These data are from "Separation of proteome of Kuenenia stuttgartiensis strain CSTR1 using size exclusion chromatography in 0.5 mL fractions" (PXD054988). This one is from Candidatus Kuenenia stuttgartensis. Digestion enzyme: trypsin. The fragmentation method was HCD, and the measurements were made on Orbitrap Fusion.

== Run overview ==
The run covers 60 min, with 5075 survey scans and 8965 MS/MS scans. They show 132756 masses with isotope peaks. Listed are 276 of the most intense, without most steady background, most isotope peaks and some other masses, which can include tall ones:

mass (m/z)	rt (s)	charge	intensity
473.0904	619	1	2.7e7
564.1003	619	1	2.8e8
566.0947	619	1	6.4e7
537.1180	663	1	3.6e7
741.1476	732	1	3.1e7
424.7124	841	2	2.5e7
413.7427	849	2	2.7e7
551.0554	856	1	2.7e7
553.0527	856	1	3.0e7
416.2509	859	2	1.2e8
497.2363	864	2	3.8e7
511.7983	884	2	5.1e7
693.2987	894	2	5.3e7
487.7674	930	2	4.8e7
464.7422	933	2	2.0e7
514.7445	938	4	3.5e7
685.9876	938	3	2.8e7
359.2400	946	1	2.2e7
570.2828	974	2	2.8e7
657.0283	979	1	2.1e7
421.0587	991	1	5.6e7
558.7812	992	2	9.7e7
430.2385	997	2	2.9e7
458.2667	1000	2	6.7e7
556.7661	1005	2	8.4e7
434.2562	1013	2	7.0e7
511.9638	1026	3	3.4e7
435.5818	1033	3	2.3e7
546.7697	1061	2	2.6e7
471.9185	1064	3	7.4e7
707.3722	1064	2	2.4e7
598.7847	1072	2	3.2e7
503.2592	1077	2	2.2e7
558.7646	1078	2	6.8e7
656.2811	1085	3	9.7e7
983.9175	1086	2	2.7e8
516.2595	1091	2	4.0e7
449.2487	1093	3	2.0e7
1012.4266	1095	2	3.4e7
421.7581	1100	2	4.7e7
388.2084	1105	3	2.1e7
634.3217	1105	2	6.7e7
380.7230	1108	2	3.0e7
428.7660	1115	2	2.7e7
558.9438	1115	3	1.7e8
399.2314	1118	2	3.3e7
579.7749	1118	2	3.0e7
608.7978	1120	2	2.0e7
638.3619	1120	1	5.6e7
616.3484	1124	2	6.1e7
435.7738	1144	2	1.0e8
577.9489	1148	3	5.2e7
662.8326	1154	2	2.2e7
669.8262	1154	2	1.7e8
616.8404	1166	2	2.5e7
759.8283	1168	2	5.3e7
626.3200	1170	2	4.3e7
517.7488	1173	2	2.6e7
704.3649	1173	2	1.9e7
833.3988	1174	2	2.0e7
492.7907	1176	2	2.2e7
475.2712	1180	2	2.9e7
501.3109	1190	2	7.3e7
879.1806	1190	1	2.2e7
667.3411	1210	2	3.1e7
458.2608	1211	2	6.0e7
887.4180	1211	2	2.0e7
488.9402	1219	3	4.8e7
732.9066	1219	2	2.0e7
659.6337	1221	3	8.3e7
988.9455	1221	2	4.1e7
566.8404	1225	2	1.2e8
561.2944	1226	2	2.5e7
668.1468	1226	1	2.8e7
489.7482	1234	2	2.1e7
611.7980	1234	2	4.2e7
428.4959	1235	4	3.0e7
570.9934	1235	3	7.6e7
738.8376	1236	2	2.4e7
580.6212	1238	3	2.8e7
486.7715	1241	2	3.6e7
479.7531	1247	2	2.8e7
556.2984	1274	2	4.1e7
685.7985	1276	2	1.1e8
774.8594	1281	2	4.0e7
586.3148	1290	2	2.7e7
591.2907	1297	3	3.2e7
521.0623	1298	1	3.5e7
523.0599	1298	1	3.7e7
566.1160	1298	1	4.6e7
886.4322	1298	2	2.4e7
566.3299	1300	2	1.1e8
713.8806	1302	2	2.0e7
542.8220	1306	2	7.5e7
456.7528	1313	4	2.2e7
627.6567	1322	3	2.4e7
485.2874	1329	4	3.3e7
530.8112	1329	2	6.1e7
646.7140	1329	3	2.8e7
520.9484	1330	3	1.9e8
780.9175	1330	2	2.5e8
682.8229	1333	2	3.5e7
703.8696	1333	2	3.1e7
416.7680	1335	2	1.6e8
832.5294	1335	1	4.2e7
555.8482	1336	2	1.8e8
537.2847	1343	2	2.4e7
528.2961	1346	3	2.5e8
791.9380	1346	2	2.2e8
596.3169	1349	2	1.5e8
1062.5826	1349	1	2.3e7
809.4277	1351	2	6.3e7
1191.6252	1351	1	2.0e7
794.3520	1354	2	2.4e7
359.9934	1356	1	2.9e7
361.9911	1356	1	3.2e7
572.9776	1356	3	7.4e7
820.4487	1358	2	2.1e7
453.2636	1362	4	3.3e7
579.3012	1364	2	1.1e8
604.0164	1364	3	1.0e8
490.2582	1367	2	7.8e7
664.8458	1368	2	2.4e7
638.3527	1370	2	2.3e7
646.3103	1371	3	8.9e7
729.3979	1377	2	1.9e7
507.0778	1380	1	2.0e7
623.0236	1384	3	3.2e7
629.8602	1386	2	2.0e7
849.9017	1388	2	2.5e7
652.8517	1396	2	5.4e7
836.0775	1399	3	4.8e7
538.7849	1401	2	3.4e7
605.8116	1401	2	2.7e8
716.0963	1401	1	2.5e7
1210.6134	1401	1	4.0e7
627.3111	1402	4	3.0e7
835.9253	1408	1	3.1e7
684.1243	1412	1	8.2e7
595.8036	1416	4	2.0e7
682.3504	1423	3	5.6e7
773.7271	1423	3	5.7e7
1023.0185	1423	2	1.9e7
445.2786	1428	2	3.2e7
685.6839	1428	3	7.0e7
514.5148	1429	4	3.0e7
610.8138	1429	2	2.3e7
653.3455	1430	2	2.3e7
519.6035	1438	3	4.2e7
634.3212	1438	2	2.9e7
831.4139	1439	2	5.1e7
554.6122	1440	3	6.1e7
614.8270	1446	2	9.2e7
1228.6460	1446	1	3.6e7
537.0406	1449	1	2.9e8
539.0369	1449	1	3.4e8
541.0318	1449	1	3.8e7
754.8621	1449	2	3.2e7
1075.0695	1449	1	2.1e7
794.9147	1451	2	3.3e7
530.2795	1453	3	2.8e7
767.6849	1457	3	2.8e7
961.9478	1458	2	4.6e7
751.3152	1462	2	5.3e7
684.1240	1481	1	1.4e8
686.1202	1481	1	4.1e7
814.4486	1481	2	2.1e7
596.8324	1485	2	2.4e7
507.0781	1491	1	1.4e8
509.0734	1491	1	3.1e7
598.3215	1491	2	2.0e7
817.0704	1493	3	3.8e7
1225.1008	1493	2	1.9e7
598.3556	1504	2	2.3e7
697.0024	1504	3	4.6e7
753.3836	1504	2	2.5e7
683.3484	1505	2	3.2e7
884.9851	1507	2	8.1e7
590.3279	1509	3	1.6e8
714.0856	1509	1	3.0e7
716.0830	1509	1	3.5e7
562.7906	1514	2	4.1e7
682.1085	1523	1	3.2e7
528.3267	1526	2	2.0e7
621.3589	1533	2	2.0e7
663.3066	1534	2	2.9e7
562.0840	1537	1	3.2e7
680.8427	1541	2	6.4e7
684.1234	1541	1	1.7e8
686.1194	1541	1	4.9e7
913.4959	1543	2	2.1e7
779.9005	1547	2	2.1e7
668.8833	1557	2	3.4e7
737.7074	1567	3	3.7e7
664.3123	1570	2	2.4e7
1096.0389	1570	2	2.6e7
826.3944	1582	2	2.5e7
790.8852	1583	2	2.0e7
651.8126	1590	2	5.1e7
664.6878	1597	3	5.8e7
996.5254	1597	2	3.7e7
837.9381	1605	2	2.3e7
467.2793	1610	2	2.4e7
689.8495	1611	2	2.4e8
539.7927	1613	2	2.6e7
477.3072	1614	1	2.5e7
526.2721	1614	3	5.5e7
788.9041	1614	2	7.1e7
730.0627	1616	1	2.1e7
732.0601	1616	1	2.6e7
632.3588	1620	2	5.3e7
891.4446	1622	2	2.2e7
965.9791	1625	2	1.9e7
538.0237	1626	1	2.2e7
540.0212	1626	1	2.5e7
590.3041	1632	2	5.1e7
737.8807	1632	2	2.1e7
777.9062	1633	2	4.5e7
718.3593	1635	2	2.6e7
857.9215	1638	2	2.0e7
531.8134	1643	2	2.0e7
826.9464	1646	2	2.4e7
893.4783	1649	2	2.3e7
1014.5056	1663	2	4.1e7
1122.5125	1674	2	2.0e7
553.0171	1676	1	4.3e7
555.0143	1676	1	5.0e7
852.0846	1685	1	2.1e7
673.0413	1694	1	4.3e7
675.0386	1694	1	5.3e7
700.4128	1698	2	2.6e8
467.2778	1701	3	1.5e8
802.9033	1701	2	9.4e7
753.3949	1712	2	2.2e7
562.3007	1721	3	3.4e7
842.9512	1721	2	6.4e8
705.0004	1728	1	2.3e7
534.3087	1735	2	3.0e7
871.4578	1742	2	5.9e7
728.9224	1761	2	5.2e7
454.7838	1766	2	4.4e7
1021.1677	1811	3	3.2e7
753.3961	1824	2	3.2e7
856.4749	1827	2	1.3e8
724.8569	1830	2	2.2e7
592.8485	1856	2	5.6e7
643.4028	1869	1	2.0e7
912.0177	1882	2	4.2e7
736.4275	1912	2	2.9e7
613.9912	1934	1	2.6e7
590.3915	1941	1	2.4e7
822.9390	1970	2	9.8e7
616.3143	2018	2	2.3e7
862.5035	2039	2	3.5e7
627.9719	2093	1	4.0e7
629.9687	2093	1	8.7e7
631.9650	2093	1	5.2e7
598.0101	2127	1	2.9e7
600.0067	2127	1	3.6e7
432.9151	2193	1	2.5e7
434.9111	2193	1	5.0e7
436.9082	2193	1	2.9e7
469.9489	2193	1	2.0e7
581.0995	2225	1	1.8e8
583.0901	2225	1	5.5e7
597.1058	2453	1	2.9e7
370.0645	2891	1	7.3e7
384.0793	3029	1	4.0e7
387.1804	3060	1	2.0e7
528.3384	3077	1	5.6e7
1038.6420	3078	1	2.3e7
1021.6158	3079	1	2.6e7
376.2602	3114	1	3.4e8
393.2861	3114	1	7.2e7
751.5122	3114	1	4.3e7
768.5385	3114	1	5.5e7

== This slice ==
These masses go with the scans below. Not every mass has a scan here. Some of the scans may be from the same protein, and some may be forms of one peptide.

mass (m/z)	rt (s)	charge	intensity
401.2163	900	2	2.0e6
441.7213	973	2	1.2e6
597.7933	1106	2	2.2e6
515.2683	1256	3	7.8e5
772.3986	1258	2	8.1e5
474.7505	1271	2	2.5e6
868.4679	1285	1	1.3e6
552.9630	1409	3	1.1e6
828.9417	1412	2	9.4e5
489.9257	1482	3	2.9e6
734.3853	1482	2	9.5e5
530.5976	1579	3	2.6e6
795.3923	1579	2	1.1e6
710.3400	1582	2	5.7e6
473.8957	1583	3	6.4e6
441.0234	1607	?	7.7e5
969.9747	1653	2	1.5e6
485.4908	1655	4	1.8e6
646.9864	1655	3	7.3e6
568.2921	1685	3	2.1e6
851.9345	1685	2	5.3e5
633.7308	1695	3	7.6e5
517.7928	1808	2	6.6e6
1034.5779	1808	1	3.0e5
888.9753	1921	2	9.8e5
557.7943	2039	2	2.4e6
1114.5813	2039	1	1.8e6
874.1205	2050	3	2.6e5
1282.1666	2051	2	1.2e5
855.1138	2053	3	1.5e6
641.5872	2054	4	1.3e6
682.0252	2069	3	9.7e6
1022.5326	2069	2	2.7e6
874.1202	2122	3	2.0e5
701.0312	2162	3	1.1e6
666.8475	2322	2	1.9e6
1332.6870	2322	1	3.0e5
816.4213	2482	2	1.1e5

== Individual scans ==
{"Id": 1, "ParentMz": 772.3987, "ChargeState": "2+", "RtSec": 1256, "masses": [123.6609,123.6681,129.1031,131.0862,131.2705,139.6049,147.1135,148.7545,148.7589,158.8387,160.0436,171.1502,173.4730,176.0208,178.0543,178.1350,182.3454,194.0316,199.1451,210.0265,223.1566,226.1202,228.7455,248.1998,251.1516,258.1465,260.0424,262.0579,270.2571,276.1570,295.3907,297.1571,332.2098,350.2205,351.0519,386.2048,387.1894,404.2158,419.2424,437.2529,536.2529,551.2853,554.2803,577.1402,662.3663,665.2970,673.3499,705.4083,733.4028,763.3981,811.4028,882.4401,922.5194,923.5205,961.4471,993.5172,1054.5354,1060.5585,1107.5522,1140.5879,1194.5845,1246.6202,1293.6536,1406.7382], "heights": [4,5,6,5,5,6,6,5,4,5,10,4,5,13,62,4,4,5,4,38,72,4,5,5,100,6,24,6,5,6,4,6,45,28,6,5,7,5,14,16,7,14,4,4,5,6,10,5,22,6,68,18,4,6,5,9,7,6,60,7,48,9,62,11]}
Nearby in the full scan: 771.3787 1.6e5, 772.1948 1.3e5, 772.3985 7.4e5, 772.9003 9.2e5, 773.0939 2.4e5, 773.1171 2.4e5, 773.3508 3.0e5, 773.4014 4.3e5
Annotation:
147.1135: y1
276.1570: y2
404.2158: y3
551.2853: y4
811.4028: y6
882.4401: y7
1107.5522: y9
554.2803: y9++
1194.5845: y10
1293.6536: y11
1406.7382: y12
251.1516: b2
350.2205: b3
437.2529: b4
662.3663: b6
733.4028: b7
993.5172: b9
1140.5879: b10
129.1031: y1-H2O
258.1465: y2-H2O
386.2048: y3-H2O
387.1894: y3-NH3
332.2098: b3-H2O
419.2424: b4-H2O
223.1566: a2
705.4083: a7
763.3981: parent-H2O++
226.1202: int(PQ)
297.1571: int(PQA)
536.2529: int(PYFQ)
665.2970: int(PYFQE)
ID: HLVSPQAPYFQEK - almost certain, 99%

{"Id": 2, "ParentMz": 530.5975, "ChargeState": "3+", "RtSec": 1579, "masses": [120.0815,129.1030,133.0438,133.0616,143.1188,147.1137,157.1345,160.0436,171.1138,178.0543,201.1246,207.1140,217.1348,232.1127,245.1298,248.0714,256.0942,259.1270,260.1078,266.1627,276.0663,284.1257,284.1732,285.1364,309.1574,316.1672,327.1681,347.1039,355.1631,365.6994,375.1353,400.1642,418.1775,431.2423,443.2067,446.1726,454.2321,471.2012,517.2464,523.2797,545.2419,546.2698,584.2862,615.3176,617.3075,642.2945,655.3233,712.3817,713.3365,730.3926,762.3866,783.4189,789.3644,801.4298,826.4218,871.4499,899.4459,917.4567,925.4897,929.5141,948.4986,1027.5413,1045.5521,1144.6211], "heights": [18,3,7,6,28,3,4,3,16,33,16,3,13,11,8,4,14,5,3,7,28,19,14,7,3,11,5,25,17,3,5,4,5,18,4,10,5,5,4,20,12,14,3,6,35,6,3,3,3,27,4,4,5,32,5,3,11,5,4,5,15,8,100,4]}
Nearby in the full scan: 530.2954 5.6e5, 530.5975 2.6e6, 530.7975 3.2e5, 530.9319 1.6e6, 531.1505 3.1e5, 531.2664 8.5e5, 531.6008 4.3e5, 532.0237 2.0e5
Annotation:
147.1137: y1
284.1732: y2
431.2423: y3
546.2698: y4
617.3075: y5
309.1574: y5++
730.3926: y6
365.6994: y6++
801.4298: y7
948.4986: y8
1045.5521: y9
523.2797: y9++
1144.6211: y10
171.1138: b2
446.1726: b4
545.2419: b5
642.2945: b6
789.3644: b7
129.1030: y1-H2O
266.1627: y2-H2O
712.3817: y6-H2O
783.4189: y7-H2O
1027.5413: y9-H2O
713.3365: b13-H2O++
143.1188: a2
418.1775: a4
517.2464: a5
217.1348: int(PF-CO)
232.1127: int(C[+57.0215]V-CO)
245.1298: int(PF)
248.0714: int(DC[+57.0215]-CO)
260.1078: int(C[+57.0215]V)
276.0663: int(DC[+57.0215])
285.1364: int(FH)
316.1672: int(PFA)
347.1039: int(ADC[+57.0215])
375.1353: int(DC[+57.0215]V)
400.1642: int(DFH)
471.2012: int(ADFH)
615.3176: int(PFALAD)
120.0815: imm F
133.0438: imm C(cam)
ID: VADC[+57.0215]VPFALADFHK - almost certain, 99%

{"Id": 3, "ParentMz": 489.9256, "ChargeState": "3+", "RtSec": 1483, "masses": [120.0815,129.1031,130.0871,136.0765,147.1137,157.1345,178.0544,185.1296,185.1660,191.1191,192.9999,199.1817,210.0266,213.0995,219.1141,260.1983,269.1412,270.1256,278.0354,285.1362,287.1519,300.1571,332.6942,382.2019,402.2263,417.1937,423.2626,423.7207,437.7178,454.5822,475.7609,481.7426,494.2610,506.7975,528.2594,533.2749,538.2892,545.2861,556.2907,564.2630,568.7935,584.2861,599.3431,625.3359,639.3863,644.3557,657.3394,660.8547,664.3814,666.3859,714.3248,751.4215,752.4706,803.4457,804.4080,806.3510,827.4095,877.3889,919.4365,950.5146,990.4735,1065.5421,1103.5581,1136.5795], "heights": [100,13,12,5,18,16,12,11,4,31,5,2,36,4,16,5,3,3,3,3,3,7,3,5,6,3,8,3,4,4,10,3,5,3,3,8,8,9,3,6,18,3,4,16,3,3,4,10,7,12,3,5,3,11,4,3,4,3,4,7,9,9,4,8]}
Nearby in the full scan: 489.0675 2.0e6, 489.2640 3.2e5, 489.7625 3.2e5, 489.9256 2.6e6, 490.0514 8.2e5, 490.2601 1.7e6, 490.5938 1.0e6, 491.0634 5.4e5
Annotation:
147.1137: y1
260.1983: y2
423.2626: y3
538.2892: y4
666.3859: y5
803.4457: y6
402.2263: y6++
950.5146: y7
475.7609: y7++
1065.5421: y8
533.2749: y8++
1136.5795: y9
568.7935: y9++
625.3359: y10++
660.8547: y11++
219.1141: b2
129.1031: y1-H2O
130.0871: y1-NH3
191.1191: a2
157.1345: int(AL-CO)
185.1296: int(AL)
285.1362: int(FH)
300.1571: int(LAD)
528.2594: int(DFHK)
120.0815: imm F
136.0765: imm Y
ID: FALADFHKDYLK - almost certain, 99%

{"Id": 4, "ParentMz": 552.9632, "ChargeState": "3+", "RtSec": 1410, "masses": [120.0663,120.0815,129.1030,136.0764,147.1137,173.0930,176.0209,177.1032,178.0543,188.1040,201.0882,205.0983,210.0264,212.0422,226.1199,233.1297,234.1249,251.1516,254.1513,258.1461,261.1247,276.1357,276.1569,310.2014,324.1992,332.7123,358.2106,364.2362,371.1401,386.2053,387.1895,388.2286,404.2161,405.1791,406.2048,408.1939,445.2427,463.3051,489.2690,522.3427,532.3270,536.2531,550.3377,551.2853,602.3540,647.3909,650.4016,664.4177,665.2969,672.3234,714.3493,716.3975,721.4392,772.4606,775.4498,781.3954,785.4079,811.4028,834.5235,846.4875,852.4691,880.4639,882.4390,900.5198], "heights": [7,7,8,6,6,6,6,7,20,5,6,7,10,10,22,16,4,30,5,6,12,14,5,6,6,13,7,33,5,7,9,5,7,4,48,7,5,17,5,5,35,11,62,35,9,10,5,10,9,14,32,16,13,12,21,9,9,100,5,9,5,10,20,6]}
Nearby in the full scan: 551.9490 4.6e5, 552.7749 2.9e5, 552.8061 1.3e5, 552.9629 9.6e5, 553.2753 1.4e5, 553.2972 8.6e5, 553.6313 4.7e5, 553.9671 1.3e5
Relative to scan 1, this peptide measures about 113.08 Da heavier. The peaks in common include that scan's y1, y2, y3, y4, y6 and y7. Moved by the same mass: scan 1's b2 to 364.2362 (b3 here), b3 to 463.3051 (b4 here), b4 to 550.3377 (b5 here), b6 to 775.4498 (b7 here), b7 to 846.4875 (b8 here).
Annotation:
147.1137: y1
276.1569: y2
404.2161: y3
551.2853: y4
714.3493: y5
811.4028: y6
406.2048: y6++
882.4390: y7
251.1516: b2
364.2362: b3
463.3051: b4
550.3377: b5
647.3909: b6
324.1992: b6++
775.4498: b7
388.2286: b7++
846.4875: b8
129.1030: y1-H2O
258.1461: y2-H2O
386.2053: y3-H2O
387.1895: y3-NH3
532.3270: b5-H2O
522.3427: a5
226.1199: int(PQ)
233.1297: int(PY-CO)
261.1247: int(PY)
276.1357: int(FQ)
405.1791: int(FQE)
408.1939: int(PYF)
536.2531: int(PYFQ)
665.2969: int(PYFQE)
120.0815: imm F
136.0764: imm Y
ID: LHLVSPQAPYFQEK - almost certain, 99%

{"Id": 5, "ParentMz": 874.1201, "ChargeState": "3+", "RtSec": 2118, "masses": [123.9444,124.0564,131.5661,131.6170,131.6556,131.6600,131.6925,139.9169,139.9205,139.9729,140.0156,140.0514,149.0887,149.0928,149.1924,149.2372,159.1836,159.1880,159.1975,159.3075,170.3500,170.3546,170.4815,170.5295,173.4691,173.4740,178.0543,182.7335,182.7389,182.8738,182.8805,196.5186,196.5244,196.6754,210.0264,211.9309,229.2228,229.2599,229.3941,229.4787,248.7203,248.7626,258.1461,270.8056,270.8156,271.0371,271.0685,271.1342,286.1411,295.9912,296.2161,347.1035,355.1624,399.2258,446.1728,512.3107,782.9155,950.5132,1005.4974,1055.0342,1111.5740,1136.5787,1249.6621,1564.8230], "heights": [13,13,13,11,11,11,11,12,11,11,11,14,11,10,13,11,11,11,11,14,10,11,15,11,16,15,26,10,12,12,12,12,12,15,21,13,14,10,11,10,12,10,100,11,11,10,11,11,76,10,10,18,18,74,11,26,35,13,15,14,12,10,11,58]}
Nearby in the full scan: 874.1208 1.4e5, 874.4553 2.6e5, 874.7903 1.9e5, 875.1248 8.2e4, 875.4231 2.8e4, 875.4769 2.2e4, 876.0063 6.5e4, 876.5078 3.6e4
Annotation:
950.5132: y7
1136.5787: y9
1249.6621: y10
1564.8230: y13
782.9155: y13++
1005.4974: y17++
1055.0342: y18++
1111.5740: y19++
286.1411: b2
399.2258: b3
512.3107: b4
258.1461: a2
347.1035: int(ADC[+57.0215])
446.1728: int(VADC[+57.0215])
ID: [+57.0215]-DILLVADC[+57.0215]VPFALADFHKDYLK - less likely, 30%; or D[+57.0215]ILLVADC[+57.0215]VPFALADFHKDYLK - less likely, 5%; or other - more likely than not, 65%
The site of the modification is ambiguous.

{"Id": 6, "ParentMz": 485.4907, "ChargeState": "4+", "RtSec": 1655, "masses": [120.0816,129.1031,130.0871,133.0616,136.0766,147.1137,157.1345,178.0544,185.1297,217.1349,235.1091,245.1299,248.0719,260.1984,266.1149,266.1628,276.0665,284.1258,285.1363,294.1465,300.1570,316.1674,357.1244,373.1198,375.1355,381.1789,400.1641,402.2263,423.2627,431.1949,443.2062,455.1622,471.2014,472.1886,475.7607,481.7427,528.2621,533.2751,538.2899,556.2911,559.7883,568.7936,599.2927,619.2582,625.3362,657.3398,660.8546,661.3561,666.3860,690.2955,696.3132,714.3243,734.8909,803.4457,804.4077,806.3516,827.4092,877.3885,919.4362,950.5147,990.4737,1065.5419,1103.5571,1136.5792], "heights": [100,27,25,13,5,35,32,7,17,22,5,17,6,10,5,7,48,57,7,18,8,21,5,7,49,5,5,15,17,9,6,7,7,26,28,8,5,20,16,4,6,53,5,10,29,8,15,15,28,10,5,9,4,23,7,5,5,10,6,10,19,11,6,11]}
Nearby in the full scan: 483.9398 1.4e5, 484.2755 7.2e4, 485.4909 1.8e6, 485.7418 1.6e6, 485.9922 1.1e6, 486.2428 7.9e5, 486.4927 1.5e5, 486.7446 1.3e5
Relative to scan 3, the neutral mass is about 471.18 Da heavier. Recurring here: that scan's y7, y7++, y8, y8++, y9, y9++, y10++ and y11++. Moved by the same mass: that scan's b2 to 690.2955 (b6 here).
Annotation:
147.1137: y1
260.1984: y2
423.2627: y3
538.2899: y4
666.3860: y5
803.4457: y6
402.2263: y6++
950.5147: y7
475.7607: y7++
1065.5419: y8
533.2751: y8++
1136.5792: y9
568.7936: y9++
625.3362: y10++
660.8546: y11++
276.0665: b2
375.1355: b3
472.1886: b4
619.2582: b5
690.2955: b6
129.1031: y1-H2O
130.0871: y1-NH3
559.7883: y9-H2O++
357.1244: b3-H2O
248.0719: a2
157.1345: int(AL-CO)
185.1297: int(AL)
217.1349: int(PF-CO)
245.1299: int(PF)
266.1628: int(HK)
285.1363: int(FH)
300.1570: int(LAD)
316.1674: int(PFA)
400.1641: int(DFH)
471.2014: int(ADFH)
528.2621: int(DFHK)
120.0816: imm F
136.0766: imm Y
661.3561: y11++ isotope
ID: DC[+57.0215]VPFALADFHKDYLK - almost certain, 99%

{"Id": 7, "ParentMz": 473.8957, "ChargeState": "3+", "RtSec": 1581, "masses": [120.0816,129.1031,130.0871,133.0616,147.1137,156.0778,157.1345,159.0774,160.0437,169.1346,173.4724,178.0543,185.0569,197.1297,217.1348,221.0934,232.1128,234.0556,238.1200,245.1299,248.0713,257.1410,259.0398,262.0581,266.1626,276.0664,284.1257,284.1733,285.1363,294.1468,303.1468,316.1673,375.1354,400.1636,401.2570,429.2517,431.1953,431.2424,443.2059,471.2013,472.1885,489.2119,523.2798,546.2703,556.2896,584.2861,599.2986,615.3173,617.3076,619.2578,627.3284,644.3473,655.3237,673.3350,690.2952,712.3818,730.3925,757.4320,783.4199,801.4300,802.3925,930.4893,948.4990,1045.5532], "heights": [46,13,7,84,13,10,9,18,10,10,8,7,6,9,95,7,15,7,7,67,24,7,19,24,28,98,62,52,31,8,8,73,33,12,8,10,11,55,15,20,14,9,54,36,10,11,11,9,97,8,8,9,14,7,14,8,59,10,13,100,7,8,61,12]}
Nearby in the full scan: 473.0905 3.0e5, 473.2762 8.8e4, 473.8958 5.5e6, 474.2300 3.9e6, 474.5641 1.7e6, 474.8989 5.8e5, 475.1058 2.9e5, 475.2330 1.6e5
Against scan 2, the neutral mass is about 170.11 Da lighter. Shared peaks include that scan's y3, y4, y5, y6, y7, y8, y9 and y9++. Moved by the same mass: that scan's b4 to 276.0664 (b2 here), b5 to 375.1354 (b3 here), b6 to 472.1885 (b4 here), b7 to 619.2578 (b5 here).
Annotation:
147.1137: y1
284.1733: y2
431.2424: y3
546.2703: y4
617.3076: y5
730.3925: y6
801.4300: y7
948.4990: y8
1045.5532: y9
523.2798: y9++
276.0664: b2
375.1354: b3
472.1885: b4
619.2578: b5
690.2952: b6
129.1031: y1-H2O
130.0871: y1-NH3
266.1626: y2-H2O
599.2986: y5-H2O
712.3818: y6-H2O
783.4199: y7-H2O
930.4893: y8-H2O
248.0713: a2
169.1346: int(VP-CO)
197.1297: int(VP)
217.1348: int(PF-CO)
245.1299: int(PF)
257.1410: int(FH-CO)
285.1363: int(FH)
316.1673: int(PFA)
400.1636: int(DFH)
429.2517: int(PFAL)
471.2013: int(ADFH)
615.3173: int(PFALAD)
120.0816: imm F
ID: DC[+57.0215]VPFALADFHK - almost certain, 99%

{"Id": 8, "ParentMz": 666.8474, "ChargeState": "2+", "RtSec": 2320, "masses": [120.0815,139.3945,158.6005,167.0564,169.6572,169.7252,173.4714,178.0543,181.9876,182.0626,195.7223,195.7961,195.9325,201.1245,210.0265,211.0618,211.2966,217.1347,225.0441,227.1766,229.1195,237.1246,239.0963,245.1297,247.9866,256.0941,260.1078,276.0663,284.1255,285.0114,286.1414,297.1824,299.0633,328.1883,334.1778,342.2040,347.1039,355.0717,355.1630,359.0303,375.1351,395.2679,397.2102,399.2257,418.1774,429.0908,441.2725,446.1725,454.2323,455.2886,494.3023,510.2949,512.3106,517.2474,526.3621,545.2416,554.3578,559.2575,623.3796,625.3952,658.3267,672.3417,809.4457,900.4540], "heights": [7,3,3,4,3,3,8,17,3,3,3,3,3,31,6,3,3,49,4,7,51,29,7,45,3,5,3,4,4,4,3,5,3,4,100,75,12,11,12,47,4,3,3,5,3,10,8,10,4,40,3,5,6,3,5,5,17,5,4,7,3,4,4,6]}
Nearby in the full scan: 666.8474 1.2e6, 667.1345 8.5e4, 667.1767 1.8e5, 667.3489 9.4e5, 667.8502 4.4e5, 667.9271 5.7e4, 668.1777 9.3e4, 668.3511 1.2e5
Annotation:
237.1246: y2
334.1778: y3
229.1195: b2
342.2040: b3
455.2886: b4
554.3578: b5
625.3952: b6
900.4540: b8
201.1245: a2
526.3621: a5
217.1347: int(PF-CO)
227.1766: int(IL)
245.1297: int(PF)
260.1078: int(C[+57.0215]V)
276.0663: int(DC[+57.0215])
286.1414: int(VAD)
347.1039: int(ADC[+57.0215])
375.1351: int(DC[+57.0215]V)
399.2257: int(LVAD)
446.1725: int(VADC[+57.0215])
120.0815: imm F
ID: DILLVADC[+57.0215]VPFA - almost certain, 99%

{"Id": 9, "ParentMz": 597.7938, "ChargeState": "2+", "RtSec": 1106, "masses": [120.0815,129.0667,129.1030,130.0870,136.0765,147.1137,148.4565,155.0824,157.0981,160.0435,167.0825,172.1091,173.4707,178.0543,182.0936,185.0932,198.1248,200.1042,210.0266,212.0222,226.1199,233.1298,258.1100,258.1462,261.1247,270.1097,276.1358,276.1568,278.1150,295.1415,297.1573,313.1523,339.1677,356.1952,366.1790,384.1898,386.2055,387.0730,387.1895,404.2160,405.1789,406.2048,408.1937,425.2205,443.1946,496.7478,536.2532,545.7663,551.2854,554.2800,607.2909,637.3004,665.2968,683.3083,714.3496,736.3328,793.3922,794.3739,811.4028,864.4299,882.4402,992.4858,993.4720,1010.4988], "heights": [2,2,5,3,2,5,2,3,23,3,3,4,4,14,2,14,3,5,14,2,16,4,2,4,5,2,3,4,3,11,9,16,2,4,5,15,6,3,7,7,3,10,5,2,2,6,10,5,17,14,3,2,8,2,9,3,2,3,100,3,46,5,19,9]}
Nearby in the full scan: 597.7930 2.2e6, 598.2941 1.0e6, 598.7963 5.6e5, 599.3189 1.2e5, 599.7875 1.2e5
Compared with scan 1, this peptide measures about 349.21 Da lighter. Recurring here: that scan's y1, y2, y3, y4, y6, y7 and y9++. Shifted by that mass: that scan's b6 to 313.1523 (b3 here), b7 to 384.1898 (b4 here).
Annotation:
147.1137: y1
276.1568: y2
404.2160: y3
551.2854: y4
714.3496: y5
811.4028: y6
406.2048: y6++
882.4402: y7
1010.4988: y8
554.2800: y9++
185.0932: b2
313.1523: b3
384.1898: b4
129.1030: y1-H2O
130.0870: y1-NH3
258.1462: y2-H2O
386.2055: y3-H2O
387.1895: y3-NH3
793.3922: y6-H2O
794.3739: y6-NH3
864.4299: y7-H2O
992.4858: y8-H2O
993.4720: y8-NH3
496.7478: y8-H2O++
545.7663: y9-NH3++
167.0825: b2-H2O
295.1415: b3-H2O
366.1790: b4-H2O
157.0981: a2
356.1952: a4
172.1091: int(QA-CO)
198.1248: int(PQ-CO)
200.1042: int(QA)
226.1199: int(PQ)
233.1298: int(PY-CO)
258.1100: int(QE)
261.1247: int(PY)
276.1358: int(FQ)
297.1573: int(PQA)
405.1789: int(FQE)
408.1937: int(PYF)
536.2532: int(PYFQ)
665.2968: int(PYFQE)
120.0815: imm F
136.0765: imm Y
ID: SPQAPYFQEK - almost certain, 99%

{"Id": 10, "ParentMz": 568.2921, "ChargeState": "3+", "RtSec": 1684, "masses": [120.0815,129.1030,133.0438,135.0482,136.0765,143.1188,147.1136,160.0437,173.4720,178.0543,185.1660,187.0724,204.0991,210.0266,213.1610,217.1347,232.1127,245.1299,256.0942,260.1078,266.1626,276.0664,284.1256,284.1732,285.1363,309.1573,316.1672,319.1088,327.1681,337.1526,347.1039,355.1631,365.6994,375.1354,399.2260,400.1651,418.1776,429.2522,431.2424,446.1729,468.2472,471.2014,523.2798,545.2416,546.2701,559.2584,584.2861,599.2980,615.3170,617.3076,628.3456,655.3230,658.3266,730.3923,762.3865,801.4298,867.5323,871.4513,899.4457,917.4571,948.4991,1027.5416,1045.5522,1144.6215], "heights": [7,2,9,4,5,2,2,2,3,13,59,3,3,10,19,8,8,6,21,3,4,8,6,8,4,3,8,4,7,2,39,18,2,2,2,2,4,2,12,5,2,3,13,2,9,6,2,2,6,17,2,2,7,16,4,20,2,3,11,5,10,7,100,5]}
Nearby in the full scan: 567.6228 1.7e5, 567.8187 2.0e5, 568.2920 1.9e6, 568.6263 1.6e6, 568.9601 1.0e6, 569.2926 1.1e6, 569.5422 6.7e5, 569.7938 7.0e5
Against scan 2, the neutral mass is about 113.08 Da heavier. The peaks in common include that scan's y5++, y6, y6++, y7, y8, y9, y9++ and y10. Shifted by that mass: scan 2's b4 to 559.2584 (b5 here), b5 to 658.3266 (b6 here).
Annotation:
147.1136: y1
284.1732: y2
431.2424: y3
546.2701: y4
617.3076: y5
309.1573: y5++
730.3923: y6
365.6994: y6++
801.4298: y7
948.4991: y8
1045.5522: y9
523.2798: y9++
1144.6215: y10
213.1610: b2
399.2260: b4
559.2584: b5
658.3266: b6
129.1030: y1-H2O
266.1626: y2-H2O
599.2980: y5-H2O
1027.5416: y9-H2O
185.1660: a2
187.0724: int(AD)
217.1347: int(PF-CO)
232.1127: int(C[+57.0215]V-CO)
245.1299: int(PF)
260.1078: int(C[+57.0215]V)
276.0664: int(DC[+57.0215])
285.1363: int(FH)
316.1672: int(PFA)
347.1039: int(ADC[+57.0215])
375.1354: int(DC[+57.0215]V)
400.1651: int(DFH)
429.2522: int(PFAL)
446.1729: int(VADC[+57.0215])
471.2014: int(ADFH)
615.3170: int(PFALAD)
120.0815: imm F
133.0438: imm C(cam)
ID: LVADC[+57.0215]VPFALADFHK - almost certain, 99%

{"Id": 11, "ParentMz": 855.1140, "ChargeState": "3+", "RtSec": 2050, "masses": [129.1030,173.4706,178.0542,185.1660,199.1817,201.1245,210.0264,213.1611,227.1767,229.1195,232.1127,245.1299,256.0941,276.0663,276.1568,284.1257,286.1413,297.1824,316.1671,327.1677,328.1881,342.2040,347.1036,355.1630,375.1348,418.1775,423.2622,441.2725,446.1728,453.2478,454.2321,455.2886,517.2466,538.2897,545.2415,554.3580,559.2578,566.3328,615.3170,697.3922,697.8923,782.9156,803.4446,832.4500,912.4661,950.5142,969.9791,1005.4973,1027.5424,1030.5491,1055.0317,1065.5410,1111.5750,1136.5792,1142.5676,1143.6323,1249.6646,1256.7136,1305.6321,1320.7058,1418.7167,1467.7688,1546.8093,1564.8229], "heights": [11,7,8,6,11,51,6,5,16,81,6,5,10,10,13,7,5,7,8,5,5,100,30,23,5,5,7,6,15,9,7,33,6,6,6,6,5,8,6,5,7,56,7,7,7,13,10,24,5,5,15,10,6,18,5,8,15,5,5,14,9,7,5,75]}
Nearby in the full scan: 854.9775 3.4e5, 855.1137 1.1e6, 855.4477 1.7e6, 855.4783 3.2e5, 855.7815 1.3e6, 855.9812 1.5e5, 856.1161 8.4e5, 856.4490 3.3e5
Relative to scan 6, the neutral mass is about 624.39 Da heavier. Recurring here: that scan's y3, y4, y6, y7, y8 and y9.
Annotation:
423.2622: y3
538.2897: y4
803.4446: y6
950.5142: y7
1065.5410: y8
1136.5792: y9
1249.6646: y10
1320.7058: y11
1467.7688: y12
1564.8229: y13
782.9156: y13++
832.4500: y14++
912.4661: y15++
969.9791: y16++
1005.4973: y17++
1055.0317: y18++
1111.5750: y19++
229.1195: b2
342.2040: b3
455.2886: b4
554.3580: b5
129.1030: y1-H2O
1546.8093: y13-H2O
201.1245: a2
185.1660: int(LV-CO)
199.1817: int(IL-CO)
213.1611: int(LV)
227.1767: int(IL)
245.1299: int(PF)
276.0663: int(DC[+57.0215])
286.1413: int(VAD)
316.1671: int(PFA)
347.1036: int(ADC[+57.0215])
375.1348: int(DC[+57.0215]V)
446.1728: int(VADC[+57.0215])
615.3170: int(PFALAD)
ID: DILLVADC[+57.0215]VPFALADFHKDYLK - almost certain, 99%
Likely co-fragmented peptide: TTLHIIDQLVDAIKE, charge 2, m/z 854.98; its peaks: y2 276.1568, b4 453.2478, b5 566.3328, y9 1030.5491, y10 1143.6323, y11 1256.7136

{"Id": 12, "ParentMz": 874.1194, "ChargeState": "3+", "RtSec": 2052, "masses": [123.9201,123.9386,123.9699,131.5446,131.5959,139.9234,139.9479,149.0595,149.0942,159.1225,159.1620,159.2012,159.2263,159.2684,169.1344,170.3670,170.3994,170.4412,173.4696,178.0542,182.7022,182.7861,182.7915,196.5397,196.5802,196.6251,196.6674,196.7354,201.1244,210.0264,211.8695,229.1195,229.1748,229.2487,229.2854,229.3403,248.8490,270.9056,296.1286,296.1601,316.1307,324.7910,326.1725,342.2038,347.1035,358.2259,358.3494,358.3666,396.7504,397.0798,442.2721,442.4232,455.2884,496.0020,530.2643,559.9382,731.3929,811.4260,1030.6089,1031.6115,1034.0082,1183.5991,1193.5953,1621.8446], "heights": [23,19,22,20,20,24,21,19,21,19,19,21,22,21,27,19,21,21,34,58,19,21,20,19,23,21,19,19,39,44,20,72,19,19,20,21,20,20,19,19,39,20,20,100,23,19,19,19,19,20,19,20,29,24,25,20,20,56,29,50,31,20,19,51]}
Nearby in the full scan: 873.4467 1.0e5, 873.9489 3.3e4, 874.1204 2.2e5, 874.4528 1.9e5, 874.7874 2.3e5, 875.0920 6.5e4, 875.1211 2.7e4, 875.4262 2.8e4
Annotation:
1193.5953: y9
1621.8446: y13
811.4260: y13++
1034.0082: y17++
229.1195: b2
342.2038: b3
455.2884: b4
201.1244: a2
347.1035: int(ADC[+57.0215])
ID: DILLVADC[+57.0215]VPFALADFH[+57.0215]KDYLK - less likely, 30%; or other - more likely than not, 70%

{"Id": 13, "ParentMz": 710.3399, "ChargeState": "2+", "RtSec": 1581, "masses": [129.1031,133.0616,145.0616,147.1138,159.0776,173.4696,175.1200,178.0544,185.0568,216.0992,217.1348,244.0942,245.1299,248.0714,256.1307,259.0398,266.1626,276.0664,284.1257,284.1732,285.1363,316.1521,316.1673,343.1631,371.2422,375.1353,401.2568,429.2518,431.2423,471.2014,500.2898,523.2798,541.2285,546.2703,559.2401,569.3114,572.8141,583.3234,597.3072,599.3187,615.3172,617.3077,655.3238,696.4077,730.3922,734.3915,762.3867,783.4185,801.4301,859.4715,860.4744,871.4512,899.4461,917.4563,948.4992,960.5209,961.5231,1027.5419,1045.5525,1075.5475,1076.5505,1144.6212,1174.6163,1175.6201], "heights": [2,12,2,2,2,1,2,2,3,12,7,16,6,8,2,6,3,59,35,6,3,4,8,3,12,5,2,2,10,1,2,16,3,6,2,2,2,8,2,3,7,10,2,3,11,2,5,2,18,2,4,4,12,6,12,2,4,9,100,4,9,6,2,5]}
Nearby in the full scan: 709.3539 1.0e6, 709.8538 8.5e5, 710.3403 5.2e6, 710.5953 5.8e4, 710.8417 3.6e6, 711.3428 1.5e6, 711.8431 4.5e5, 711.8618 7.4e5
Same neutral mass as scan 7, at another charge and at about the same time. The peaks in common include scan 7's y3, y4, y5, y6, y7, y8, y9 and y9++.
Annotation:
147.1138: y1
284.1732: y2
431.2423: y3
546.2703: y4
617.3077: y5
730.3922: y6
801.4301: y7
948.4992: y8
1045.5525: y9
523.2798: y9++
1144.6212: y10
572.8141: y10++
276.0664: b2
375.1353: b3
129.1031: y1-H2O
266.1626: y2-H2O
783.4185: y7-H2O
1027.5419: y9-H2O
248.0714: a2
217.1348: int(PF-CO)
245.1299: int(PF)
285.1363: int(FH)
316.1673: int(PFA)
429.2518: int(PFAL)
471.2014: int(ADFH)
500.2898: int(PFALA)
615.3172: int(PFALAD)
ID: DC[+57.0215]VPFALADFHK - almost certain, 99%

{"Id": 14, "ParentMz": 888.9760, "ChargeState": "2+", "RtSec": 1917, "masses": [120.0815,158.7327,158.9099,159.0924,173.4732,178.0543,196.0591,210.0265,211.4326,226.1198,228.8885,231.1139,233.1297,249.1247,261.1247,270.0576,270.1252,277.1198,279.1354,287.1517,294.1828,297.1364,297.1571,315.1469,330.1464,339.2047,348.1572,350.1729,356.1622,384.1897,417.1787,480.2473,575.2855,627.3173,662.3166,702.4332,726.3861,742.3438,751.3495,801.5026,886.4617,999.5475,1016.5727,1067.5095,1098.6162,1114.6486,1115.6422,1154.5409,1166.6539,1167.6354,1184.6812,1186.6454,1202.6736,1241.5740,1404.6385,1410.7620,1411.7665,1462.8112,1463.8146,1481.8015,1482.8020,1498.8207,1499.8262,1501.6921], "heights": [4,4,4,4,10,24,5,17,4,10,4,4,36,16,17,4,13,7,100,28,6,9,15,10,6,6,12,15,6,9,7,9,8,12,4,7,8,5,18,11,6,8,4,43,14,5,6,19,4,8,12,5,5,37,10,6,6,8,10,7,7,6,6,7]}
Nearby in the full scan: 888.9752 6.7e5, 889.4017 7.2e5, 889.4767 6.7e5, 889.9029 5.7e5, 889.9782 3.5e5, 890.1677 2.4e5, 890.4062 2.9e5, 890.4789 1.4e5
Annotation:
279.1354: y2
350.1729: y3
575.2855: y5
662.3166: y6
1462.8112: y13
315.1469: b2
1016.5727: b8
1115.6422: b9
1202.6736: b10
1498.8207: b13
261.1247: y2-H2O
297.1364: b2-H2O
886.4617: b7-NH3
999.5475: b8-NH3
1098.6162: b9-NH3
1410.7620: b12-NH3
1481.8015: b13-NH3
287.1517: a2
297.1571: int(PQA)
339.2047: int(PIQ)
384.1897: int(SPQA)
702.4332: int(PIQLHL)
159.0924: imm W
1411.7665: b12-NH3 isotope
1463.8146: y13 isotope
1482.8020: b13-NH3 isotope
1499.8262: b13 isotope
ID: QWPIQLHLVSPQAPY - highly likely, 90%

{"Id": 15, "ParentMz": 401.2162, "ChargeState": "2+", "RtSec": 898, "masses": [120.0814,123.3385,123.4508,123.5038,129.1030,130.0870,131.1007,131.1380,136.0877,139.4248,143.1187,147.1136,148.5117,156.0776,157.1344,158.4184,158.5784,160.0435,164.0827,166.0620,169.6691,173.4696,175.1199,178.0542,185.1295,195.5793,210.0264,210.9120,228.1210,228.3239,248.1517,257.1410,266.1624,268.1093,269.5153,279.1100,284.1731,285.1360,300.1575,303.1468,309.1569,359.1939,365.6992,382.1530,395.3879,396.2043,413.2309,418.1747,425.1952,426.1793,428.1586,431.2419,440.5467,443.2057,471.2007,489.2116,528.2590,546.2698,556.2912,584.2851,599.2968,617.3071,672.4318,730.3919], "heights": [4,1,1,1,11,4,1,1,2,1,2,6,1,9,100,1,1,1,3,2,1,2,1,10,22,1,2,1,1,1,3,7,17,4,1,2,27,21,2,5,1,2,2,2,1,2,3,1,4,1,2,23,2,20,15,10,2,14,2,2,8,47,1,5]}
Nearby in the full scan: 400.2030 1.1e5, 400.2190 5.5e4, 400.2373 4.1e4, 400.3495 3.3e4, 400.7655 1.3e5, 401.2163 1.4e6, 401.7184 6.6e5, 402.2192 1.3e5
Relative to scan 13, the neutral mass is about 618.25 Da lighter. The peaks in common include that scan's y1, y2, y3, y4, y5 and y6.
Annotation:
147.1136: y1
284.1731: y2
431.2419: y3
546.2698: y4
617.3071: y5
309.1569: y5++
730.3919: y6
365.6992: y6++
185.1295: b2
129.1030: y1-H2O
130.0870: y1-NH3
266.1624: y2-H2O
413.2309: y3-H2O
528.2590: y4-H2O
599.2968: y5-H2O
157.1344: a2
257.1410: int(FH-CO)
285.1360: int(FH)
300.1575: int(LAD)
471.2007: int(ADFH)
120.0814: imm F
ID: ALADFHK - almost certain, 99%

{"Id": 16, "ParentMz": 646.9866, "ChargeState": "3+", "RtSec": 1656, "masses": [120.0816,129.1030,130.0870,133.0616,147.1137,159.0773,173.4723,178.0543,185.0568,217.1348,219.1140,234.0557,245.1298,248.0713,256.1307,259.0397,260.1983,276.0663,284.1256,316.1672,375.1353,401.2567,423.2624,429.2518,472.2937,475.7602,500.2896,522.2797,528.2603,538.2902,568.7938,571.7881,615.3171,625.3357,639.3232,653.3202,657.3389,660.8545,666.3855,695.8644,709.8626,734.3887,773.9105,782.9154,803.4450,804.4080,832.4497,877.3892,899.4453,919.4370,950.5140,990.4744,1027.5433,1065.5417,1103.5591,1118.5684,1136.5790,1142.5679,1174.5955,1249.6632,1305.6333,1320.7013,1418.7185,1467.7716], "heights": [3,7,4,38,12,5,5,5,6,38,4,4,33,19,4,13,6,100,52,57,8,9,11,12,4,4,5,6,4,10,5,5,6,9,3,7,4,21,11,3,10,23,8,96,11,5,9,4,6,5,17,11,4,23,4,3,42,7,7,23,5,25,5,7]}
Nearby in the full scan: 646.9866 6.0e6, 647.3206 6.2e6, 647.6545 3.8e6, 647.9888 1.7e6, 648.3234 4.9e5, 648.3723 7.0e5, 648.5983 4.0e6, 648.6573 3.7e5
The same neutral mass as scan 6, at another charge and at about the same time. The peaks in common include scan 6's y6, y7, y7++, y8, y9, y9++, y10++ and y11++.
Annotation:
147.1137: y1
260.1983: y2
423.2624: y3
538.2902: y4
666.3855: y5
803.4450: y6
950.5140: y7
475.7602: y7++
1065.5417: y8
1136.5790: y9
568.7938: y9++
1249.6632: y10
625.3357: y10++
1320.7013: y11
660.8545: y11++
1467.7716: y12
734.3887: y12++
782.9154: y13++
522.2797: y13+++
832.4497: y14++
276.0663: b2
375.1353: b3
129.1030: y1-H2O
130.0870: y1-NH3
1118.5684: y9-H2O
773.9105: y13-H2O++
248.0713: a2
217.1348: int(PF-CO)
219.1140: int(FA)
245.1298: int(PF)
316.1672: int(PFA)
429.2518: int(PFAL)
500.2896: int(PFALA)
528.2603: int(DFHK)
615.3171: int(PFALAD)
120.0816: imm F
ID: DC[+57.0215]VPFALADFHKDYLK - almost certain, 99%

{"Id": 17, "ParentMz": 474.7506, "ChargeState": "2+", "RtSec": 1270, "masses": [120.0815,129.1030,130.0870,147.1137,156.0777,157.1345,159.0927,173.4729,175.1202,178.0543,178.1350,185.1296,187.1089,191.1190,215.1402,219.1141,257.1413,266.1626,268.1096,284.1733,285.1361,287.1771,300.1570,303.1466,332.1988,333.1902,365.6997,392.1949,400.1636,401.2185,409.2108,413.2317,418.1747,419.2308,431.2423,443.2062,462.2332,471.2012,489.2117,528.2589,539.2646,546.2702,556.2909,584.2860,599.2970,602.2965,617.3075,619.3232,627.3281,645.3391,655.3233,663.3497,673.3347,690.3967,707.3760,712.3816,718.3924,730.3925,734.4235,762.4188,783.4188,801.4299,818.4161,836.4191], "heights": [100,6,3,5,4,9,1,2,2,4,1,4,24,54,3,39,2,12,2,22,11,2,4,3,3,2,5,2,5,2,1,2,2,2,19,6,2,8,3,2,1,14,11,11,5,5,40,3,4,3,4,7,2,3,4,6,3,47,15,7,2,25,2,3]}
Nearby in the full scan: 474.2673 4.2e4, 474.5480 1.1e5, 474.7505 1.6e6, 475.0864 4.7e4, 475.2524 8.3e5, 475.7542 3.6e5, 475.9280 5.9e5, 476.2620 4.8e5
Relative to scan 15, the neutral mass is about 147.07 Da heavier. Shared peaks include scan 15's y1, y2, y3, y4, y5, y6 and y6++. Moved by the same mass: that scan's b2 to 332.1988 (b3 here).
Annotation:
147.1137: y1
284.1733: y2
431.2423: y3
546.2702: y4
617.3075: y5
730.3925: y6
365.6997: y6++
801.4299: y7
401.2185: y7++
219.1141: b2
332.1988: b3
129.1030: y1-H2O
130.0870: y1-NH3
266.1626: y2-H2O
413.2317: y3-H2O
528.2589: y4-H2O
599.2970: y5-H2O
712.3816: y6-H2O
783.4188: y7-H2O
191.1190: a2
157.1345: int(AL-CO)
185.1296: int(AL)
257.1413: int(FH-CO)
285.1361: int(FH)
300.1570: int(LAD)
400.1636: int(DFH)
471.2012: int(ADFH)
120.0815: imm F
ID: FALADFHK - almost certain, 99%

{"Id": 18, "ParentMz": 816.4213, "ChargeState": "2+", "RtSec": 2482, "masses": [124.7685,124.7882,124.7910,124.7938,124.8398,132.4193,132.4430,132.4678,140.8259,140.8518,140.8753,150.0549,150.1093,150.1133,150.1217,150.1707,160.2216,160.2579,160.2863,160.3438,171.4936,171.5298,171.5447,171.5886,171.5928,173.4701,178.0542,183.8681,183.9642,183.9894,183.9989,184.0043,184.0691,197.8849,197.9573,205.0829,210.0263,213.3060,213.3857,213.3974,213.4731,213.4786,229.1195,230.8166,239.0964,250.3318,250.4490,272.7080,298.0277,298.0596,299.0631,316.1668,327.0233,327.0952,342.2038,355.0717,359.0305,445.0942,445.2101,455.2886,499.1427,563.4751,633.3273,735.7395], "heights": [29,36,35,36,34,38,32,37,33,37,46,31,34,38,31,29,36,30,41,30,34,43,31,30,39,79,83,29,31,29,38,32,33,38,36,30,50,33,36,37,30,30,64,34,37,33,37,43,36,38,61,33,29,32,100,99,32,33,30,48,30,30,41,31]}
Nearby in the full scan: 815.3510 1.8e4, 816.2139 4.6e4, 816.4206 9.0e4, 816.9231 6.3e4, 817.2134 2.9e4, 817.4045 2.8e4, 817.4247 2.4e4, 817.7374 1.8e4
Compared with scan 8, the neutral mass is about 299.15 Da heavier. The peaks in common include scan 8's b2, b3 and b4. Moved by the same mass: scan 8's y3 to 633.3273 (y6 here).
Annotation:
205.0829: y2
633.3273: y6
229.1195: b2
342.2038: b3
455.2886: b4
ID: DILLVADC[+57.0215]VPFALAD - about even, 55%; or other - about even, 45%

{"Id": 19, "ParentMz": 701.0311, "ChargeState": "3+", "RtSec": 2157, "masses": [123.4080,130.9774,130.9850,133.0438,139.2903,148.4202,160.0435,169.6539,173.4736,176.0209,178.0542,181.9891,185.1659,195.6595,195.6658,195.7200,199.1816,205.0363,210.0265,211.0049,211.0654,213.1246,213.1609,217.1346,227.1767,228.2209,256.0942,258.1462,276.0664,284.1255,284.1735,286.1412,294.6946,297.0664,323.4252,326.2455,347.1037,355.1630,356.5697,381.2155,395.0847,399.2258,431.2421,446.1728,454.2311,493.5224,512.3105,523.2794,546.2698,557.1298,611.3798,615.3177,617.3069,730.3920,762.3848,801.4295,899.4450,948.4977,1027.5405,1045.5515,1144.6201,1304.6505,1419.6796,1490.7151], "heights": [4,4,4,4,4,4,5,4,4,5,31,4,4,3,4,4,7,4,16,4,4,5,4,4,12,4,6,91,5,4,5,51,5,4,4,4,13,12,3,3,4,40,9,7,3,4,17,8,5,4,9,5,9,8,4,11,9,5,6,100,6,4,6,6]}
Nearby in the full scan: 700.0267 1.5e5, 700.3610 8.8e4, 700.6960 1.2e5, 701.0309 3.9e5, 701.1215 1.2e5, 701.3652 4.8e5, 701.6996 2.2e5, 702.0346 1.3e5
Relative to scan 10, the neutral mass is about 398.22 Da heavier. The peaks in common include that scan's y4, y5, y6, y7, y8, y9, y9++ and y10. Shifted by that mass: scan 10's b2 to 611.3798 (b5 here).
Annotation:
284.1735: y2
431.2421: y3
546.2698: y4
617.3069: y5
730.3920: y6
801.4295: y7
948.4977: y8
1045.5515: y9
523.2794: y9++
1144.6201: y10
1304.6505: y11
1419.6796: y12
1490.7151: y13
286.1412: b2
399.2258: b3
512.3105: b4
611.3798: b5
1027.5405: y9-H2O
381.2155: b3-H2O
258.1462: a2
185.1659: int(LV-CO)
199.1816: int(IL-CO)
213.1609: int(LV)
227.1767: int(IL)
276.0664: int(DC[+57.0215])
326.2455: int(LLV)
347.1037: int(ADC[+57.0215])
446.1728: int(VADC[+57.0215])
615.3177: int(PFALAD)
133.0438: imm C(cam)
ID: [+57.0215]-DILLVADC[+57.0215]VPFALADFHK - more likely than not, 70%; or other - less likely, 30%

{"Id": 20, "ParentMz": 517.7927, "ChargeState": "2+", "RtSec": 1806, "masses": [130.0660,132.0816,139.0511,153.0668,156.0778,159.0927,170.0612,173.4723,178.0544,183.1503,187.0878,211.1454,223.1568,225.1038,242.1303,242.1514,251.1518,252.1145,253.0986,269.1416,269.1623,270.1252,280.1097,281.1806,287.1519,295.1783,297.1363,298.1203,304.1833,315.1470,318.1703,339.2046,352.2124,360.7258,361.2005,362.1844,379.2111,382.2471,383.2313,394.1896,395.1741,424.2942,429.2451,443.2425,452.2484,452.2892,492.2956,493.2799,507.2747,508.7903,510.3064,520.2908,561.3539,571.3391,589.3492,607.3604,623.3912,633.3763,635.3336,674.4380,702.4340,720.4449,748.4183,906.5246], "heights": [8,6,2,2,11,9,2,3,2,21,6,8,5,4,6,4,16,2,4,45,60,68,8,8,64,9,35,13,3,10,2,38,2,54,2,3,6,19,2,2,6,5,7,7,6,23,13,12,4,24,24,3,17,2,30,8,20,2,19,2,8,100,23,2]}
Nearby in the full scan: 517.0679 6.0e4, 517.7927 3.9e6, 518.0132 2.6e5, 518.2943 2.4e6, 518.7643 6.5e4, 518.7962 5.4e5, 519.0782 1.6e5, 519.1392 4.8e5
Annotation:
269.1623: y2
382.2471: y3
510.3064: y4
623.3912: y5
720.4449: y6
360.7258: y6++
906.5246: y7
315.1470: b2
452.2484: b7++
251.1518: y2-H2O
492.2956: y4-H2O
493.2799: y4-NH3
352.2124: y6-NH3++
297.1363: b2-H2O
298.1203: b2-NH3
394.1896: b3-H2O
395.1741: b3-NH3
507.2747: b4-H2O
635.3336: b5-H2O
748.4183: b6-H2O
443.2425: b7-H2O++
287.1519: a2
508.7903: parent-H2O++
183.1503: int(PI-CO)
211.1454: int(PI)
242.1514: int(IQ)
339.2046: int(PIQ)
379.2111: int(QLH)
452.2892: int(PIQL)
589.3492: int(PIQLH)
159.0927: imm W
ID: QWPIQLHL - almost certain, 99%

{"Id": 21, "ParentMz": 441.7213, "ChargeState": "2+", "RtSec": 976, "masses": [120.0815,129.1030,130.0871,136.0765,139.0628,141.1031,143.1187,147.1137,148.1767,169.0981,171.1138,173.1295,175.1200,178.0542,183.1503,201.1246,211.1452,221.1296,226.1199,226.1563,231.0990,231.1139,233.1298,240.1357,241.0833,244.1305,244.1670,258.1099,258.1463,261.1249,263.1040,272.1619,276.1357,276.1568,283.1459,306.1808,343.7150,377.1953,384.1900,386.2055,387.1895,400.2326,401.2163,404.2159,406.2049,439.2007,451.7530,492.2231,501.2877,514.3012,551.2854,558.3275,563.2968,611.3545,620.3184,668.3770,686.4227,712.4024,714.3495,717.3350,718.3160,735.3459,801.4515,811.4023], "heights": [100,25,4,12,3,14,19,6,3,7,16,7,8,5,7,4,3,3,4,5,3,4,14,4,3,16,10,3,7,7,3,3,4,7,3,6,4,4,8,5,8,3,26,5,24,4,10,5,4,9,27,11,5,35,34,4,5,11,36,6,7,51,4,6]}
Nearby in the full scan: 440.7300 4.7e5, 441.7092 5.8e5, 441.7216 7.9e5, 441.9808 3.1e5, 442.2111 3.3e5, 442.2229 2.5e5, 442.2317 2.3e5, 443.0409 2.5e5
Compared with scan 9, the neutral mass is about 312.15 Da lighter. Recurring here: that scan's y1, y2, y3, y4, y5, y6 and y6++.
Annotation:
147.1137: y1
276.1568: y2
404.2159: y3
551.2854: y4
714.3495: y5
811.4023: y6
406.2049: y6++
169.0981: b2
129.1030: y1-H2O
130.0871: y1-NH3
258.1463: y2-H2O
386.2055: y3-H2O
387.1895: y3-NH3
718.3160: b6-H2O
141.1031: a2
439.2007: int(YFQ)
120.0815: imm F
136.0765: imm Y
ID: APYFQEK - almost certain, 99%

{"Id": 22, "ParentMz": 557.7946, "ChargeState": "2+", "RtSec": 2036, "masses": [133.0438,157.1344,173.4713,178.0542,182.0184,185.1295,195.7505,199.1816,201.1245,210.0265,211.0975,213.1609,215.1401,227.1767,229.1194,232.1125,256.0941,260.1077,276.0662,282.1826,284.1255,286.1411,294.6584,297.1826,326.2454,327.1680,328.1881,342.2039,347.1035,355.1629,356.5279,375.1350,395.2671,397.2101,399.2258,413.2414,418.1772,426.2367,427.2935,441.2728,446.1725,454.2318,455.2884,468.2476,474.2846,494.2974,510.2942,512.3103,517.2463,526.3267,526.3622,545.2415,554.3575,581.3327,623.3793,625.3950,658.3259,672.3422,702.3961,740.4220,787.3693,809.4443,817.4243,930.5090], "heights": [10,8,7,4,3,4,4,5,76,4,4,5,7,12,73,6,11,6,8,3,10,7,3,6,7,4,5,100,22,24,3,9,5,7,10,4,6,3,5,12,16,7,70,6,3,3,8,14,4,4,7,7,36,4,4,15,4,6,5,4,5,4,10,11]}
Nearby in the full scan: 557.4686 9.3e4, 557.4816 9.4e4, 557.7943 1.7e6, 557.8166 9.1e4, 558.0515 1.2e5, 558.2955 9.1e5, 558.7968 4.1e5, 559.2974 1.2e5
Compared with scan 8, this peptide measures about 218.11 Da lighter. Recurring here: scan 8's b2, b3, b4, b5 and b6.
Annotation:
215.1401: y2
229.1194: b2
342.2039: b3
455.2884: b4
554.3575: b5
625.3950: b6
740.4220: b7
201.1245: a2
427.2935: a4
526.3622: a5
199.1816: int(IL-CO)
213.1609: int(LV)
227.1767: int(IL)
232.1125: int(C[+57.0215]V-CO)
260.1077: int(C[+57.0215]V)
276.0662: int(DC[+57.0215])
286.1411: int(VAD)
326.2454: int(LLV)
347.1035: int(ADC[+57.0215])
375.1350: int(DC[+57.0215]V)
399.2258: int(LVAD)
446.1725: int(VADC[+57.0215])
133.0438: imm C(cam)
ID: DILLVADC[+57.0215]VP - almost certain, 99%

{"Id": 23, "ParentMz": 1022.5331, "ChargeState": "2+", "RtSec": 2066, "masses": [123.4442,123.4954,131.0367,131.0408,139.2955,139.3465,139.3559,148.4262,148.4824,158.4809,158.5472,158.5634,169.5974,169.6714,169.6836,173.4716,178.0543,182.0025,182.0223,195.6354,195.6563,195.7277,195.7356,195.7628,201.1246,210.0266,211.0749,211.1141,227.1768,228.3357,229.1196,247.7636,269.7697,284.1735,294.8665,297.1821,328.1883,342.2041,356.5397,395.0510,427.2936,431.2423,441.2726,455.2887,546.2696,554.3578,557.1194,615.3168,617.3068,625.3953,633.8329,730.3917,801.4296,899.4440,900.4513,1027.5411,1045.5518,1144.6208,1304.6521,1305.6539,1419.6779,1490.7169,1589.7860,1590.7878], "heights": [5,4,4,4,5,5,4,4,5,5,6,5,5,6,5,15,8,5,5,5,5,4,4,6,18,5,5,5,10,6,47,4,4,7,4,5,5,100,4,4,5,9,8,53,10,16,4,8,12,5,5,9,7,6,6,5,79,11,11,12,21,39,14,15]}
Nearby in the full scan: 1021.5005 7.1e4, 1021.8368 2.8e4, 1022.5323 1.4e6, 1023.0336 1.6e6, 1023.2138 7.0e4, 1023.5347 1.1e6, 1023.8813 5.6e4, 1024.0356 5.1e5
Against scan 10, this peptide measures about 341.20 Da heavier. Recurring here: scan 10's y2, y3, y4, y5, y6, y7, y9 and y10. Moved by the same mass: scan 10's b2 to 554.3578 (b5 here), b5 to 900.4513 (b8 here).
Annotation:
284.1735: y2
431.2423: y3
546.2696: y4
617.3068: y5
730.3917: y6
801.4296: y7
1045.5518: y9
1144.6208: y10
1304.6521: y11
1419.6779: y12
1490.7169: y13
1589.7860: y14
229.1196: b2
342.2041: b3
455.2887: b4
554.3578: b5
625.3953: b6
900.4513: b8
1027.5411: y9-H2O
201.1246: a2
427.2936: a4
227.1768: int(IL)
615.3168: int(PFALAD)
1305.6539: y11 isotope
1590.7878: y14 isotope
ID: DILLVADC[+57.0215]VPFALADFHK - almost certain, 99%

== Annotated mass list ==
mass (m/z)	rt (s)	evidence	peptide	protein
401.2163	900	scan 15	ALADFHK	4Fe-4S ferredoxin (Q1Q7P0)
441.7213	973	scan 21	APYFQEK	4Fe-4S ferredoxin (Q1Q7P0)
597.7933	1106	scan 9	SPQAPYFQEK	4Fe-4S ferredoxin (Q1Q7P0)
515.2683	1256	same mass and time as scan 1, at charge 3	HLVSPQAPYFQEK	4Fe-4S ferredoxin (Q1Q7P0)
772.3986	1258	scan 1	HLVSPQAPYFQEK	4Fe-4S ferredoxin (Q1Q7P0)
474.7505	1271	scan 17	FALADFHK	4Fe-4S ferredoxin (Q1Q7P0)
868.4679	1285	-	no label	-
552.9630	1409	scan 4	LHLVSPQAPYFQEK	4Fe-4S ferredoxin (Q1Q7P0)
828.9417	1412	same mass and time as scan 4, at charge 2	LHLVSPQAPYFQEK	4Fe-4S ferredoxin (Q1Q7P0)
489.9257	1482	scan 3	FALADFHKDYLK	4Fe-4S ferredoxin (Q1Q7P0)
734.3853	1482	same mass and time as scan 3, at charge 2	FALADFHKDYLK	4Fe-4S ferredoxin (Q1Q7P0)
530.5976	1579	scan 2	VADC[+57.0215]VPFALADFHK	4Fe-4S ferredoxin (Q1Q7P0)
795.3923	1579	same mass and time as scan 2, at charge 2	VADC[+57.0215]VPFALADFHK	4Fe-4S ferredoxin (Q1Q7P0)
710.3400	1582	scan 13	DC[+57.0215]VPFALADFHK	4Fe-4S ferredoxin (Q1Q7P0)
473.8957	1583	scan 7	DC[+57.0215]VPFALADFHK	4Fe-4S ferredoxin (Q1Q7P0)
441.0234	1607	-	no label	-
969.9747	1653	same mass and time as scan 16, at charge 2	DC[+57.0215]VPFALADFHKDYLK	4Fe-4S ferredoxin (Q1Q7P0)
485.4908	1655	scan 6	DC[+57.0215]VPFALADFHKDYLK	4Fe-4S ferredoxin (Q1Q7P0)
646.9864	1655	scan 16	DC[+57.0215]VPFALADFHKDYLK	4Fe-4S ferredoxin (Q1Q7P0)
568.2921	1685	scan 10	LVADC[+57.0215]VPFALADFHK	4Fe-4S ferredoxin (Q1Q7P0)
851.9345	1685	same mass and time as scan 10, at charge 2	LVADC[+57.0215]VPFALADFHK	4Fe-4S ferredoxin (Q1Q7P0)
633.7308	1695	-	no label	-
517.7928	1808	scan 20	QWPIQLHL	4Fe-4S ferredoxin (Q1Q7P0)
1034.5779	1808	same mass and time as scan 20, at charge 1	QWPIQLHL	4Fe-4S ferredoxin (Q1Q7P0)
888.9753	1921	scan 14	QWPIQLHLVSPQAPY	4Fe-4S ferredoxin (Q1Q7P0)
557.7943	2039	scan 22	DILLVADC[+57.0215]VP	4Fe-4S ferredoxin (Q1Q7P0)
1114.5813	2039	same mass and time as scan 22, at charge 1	DILLVADC[+57.0215]VP	4Fe-4S ferredoxin (Q1Q7P0)
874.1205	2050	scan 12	DILLVADC[+57.0215]VPFALADFH[+57.0215]KDYLK (only a guess)	4Fe-4S ferredoxin (Q1Q7P0), if the peptide is right
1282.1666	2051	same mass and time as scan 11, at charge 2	DILLVADC[+57.0215]VPFALADFHKDYLK	4Fe-4S ferredoxin (Q1Q7P0)
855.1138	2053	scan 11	DILLVADC[+57.0215]VPFALADFHKDYLK	4Fe-4S ferredoxin (Q1Q7P0)
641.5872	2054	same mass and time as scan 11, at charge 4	DILLVADC[+57.0215]VPFALADFHKDYLK	4Fe-4S ferredoxin (Q1Q7P0)
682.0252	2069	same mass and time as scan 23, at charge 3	DILLVADC[+57.0215]VPFALADFHK	4Fe-4S ferredoxin (Q1Q7P0)
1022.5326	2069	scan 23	DILLVADC[+57.0215]VPFALADFHK	4Fe-4S ferredoxin (Q1Q7P0)
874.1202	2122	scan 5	[+57.0215]-DILLVADC[+57.0215]VPFALADFHKDYLK (only a guess)	4Fe-4S ferredoxin (Q1Q7P0), if the peptide is right
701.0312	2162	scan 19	[+57.0215]-DILLVADC[+57.0215]VPFALADFHK (uncertain)	4Fe-4S ferredoxin (Q1Q7P0), if the peptide is right
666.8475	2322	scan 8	DILLVADC[+57.0215]VPFA	4Fe-4S ferredoxin (Q1Q7P0)
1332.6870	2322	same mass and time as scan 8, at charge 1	DILLVADC[+57.0215]VPFA	4Fe-4S ferredoxin (Q1Q7P0)
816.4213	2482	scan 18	DILLVADC[+57.0215]VPFALAD (uncertain)	4Fe-4S ferredoxin (Q1Q7P0), if the peptide is right

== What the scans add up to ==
- Scans 1, 2, 3, 4, 6, 7, 8, 9, 10, 11, 13, 14, 15, 16, 17, 20, 21, 22 and 23: 17 peptides of 4Fe-4S ferredoxin (KsCSTR_40350, Q1Q7P0, Kuenenia stuttgartiensis). These scans cover residues 32-72 of its 153 residues. Scans 5, 12, 18 and 19 may belong here too.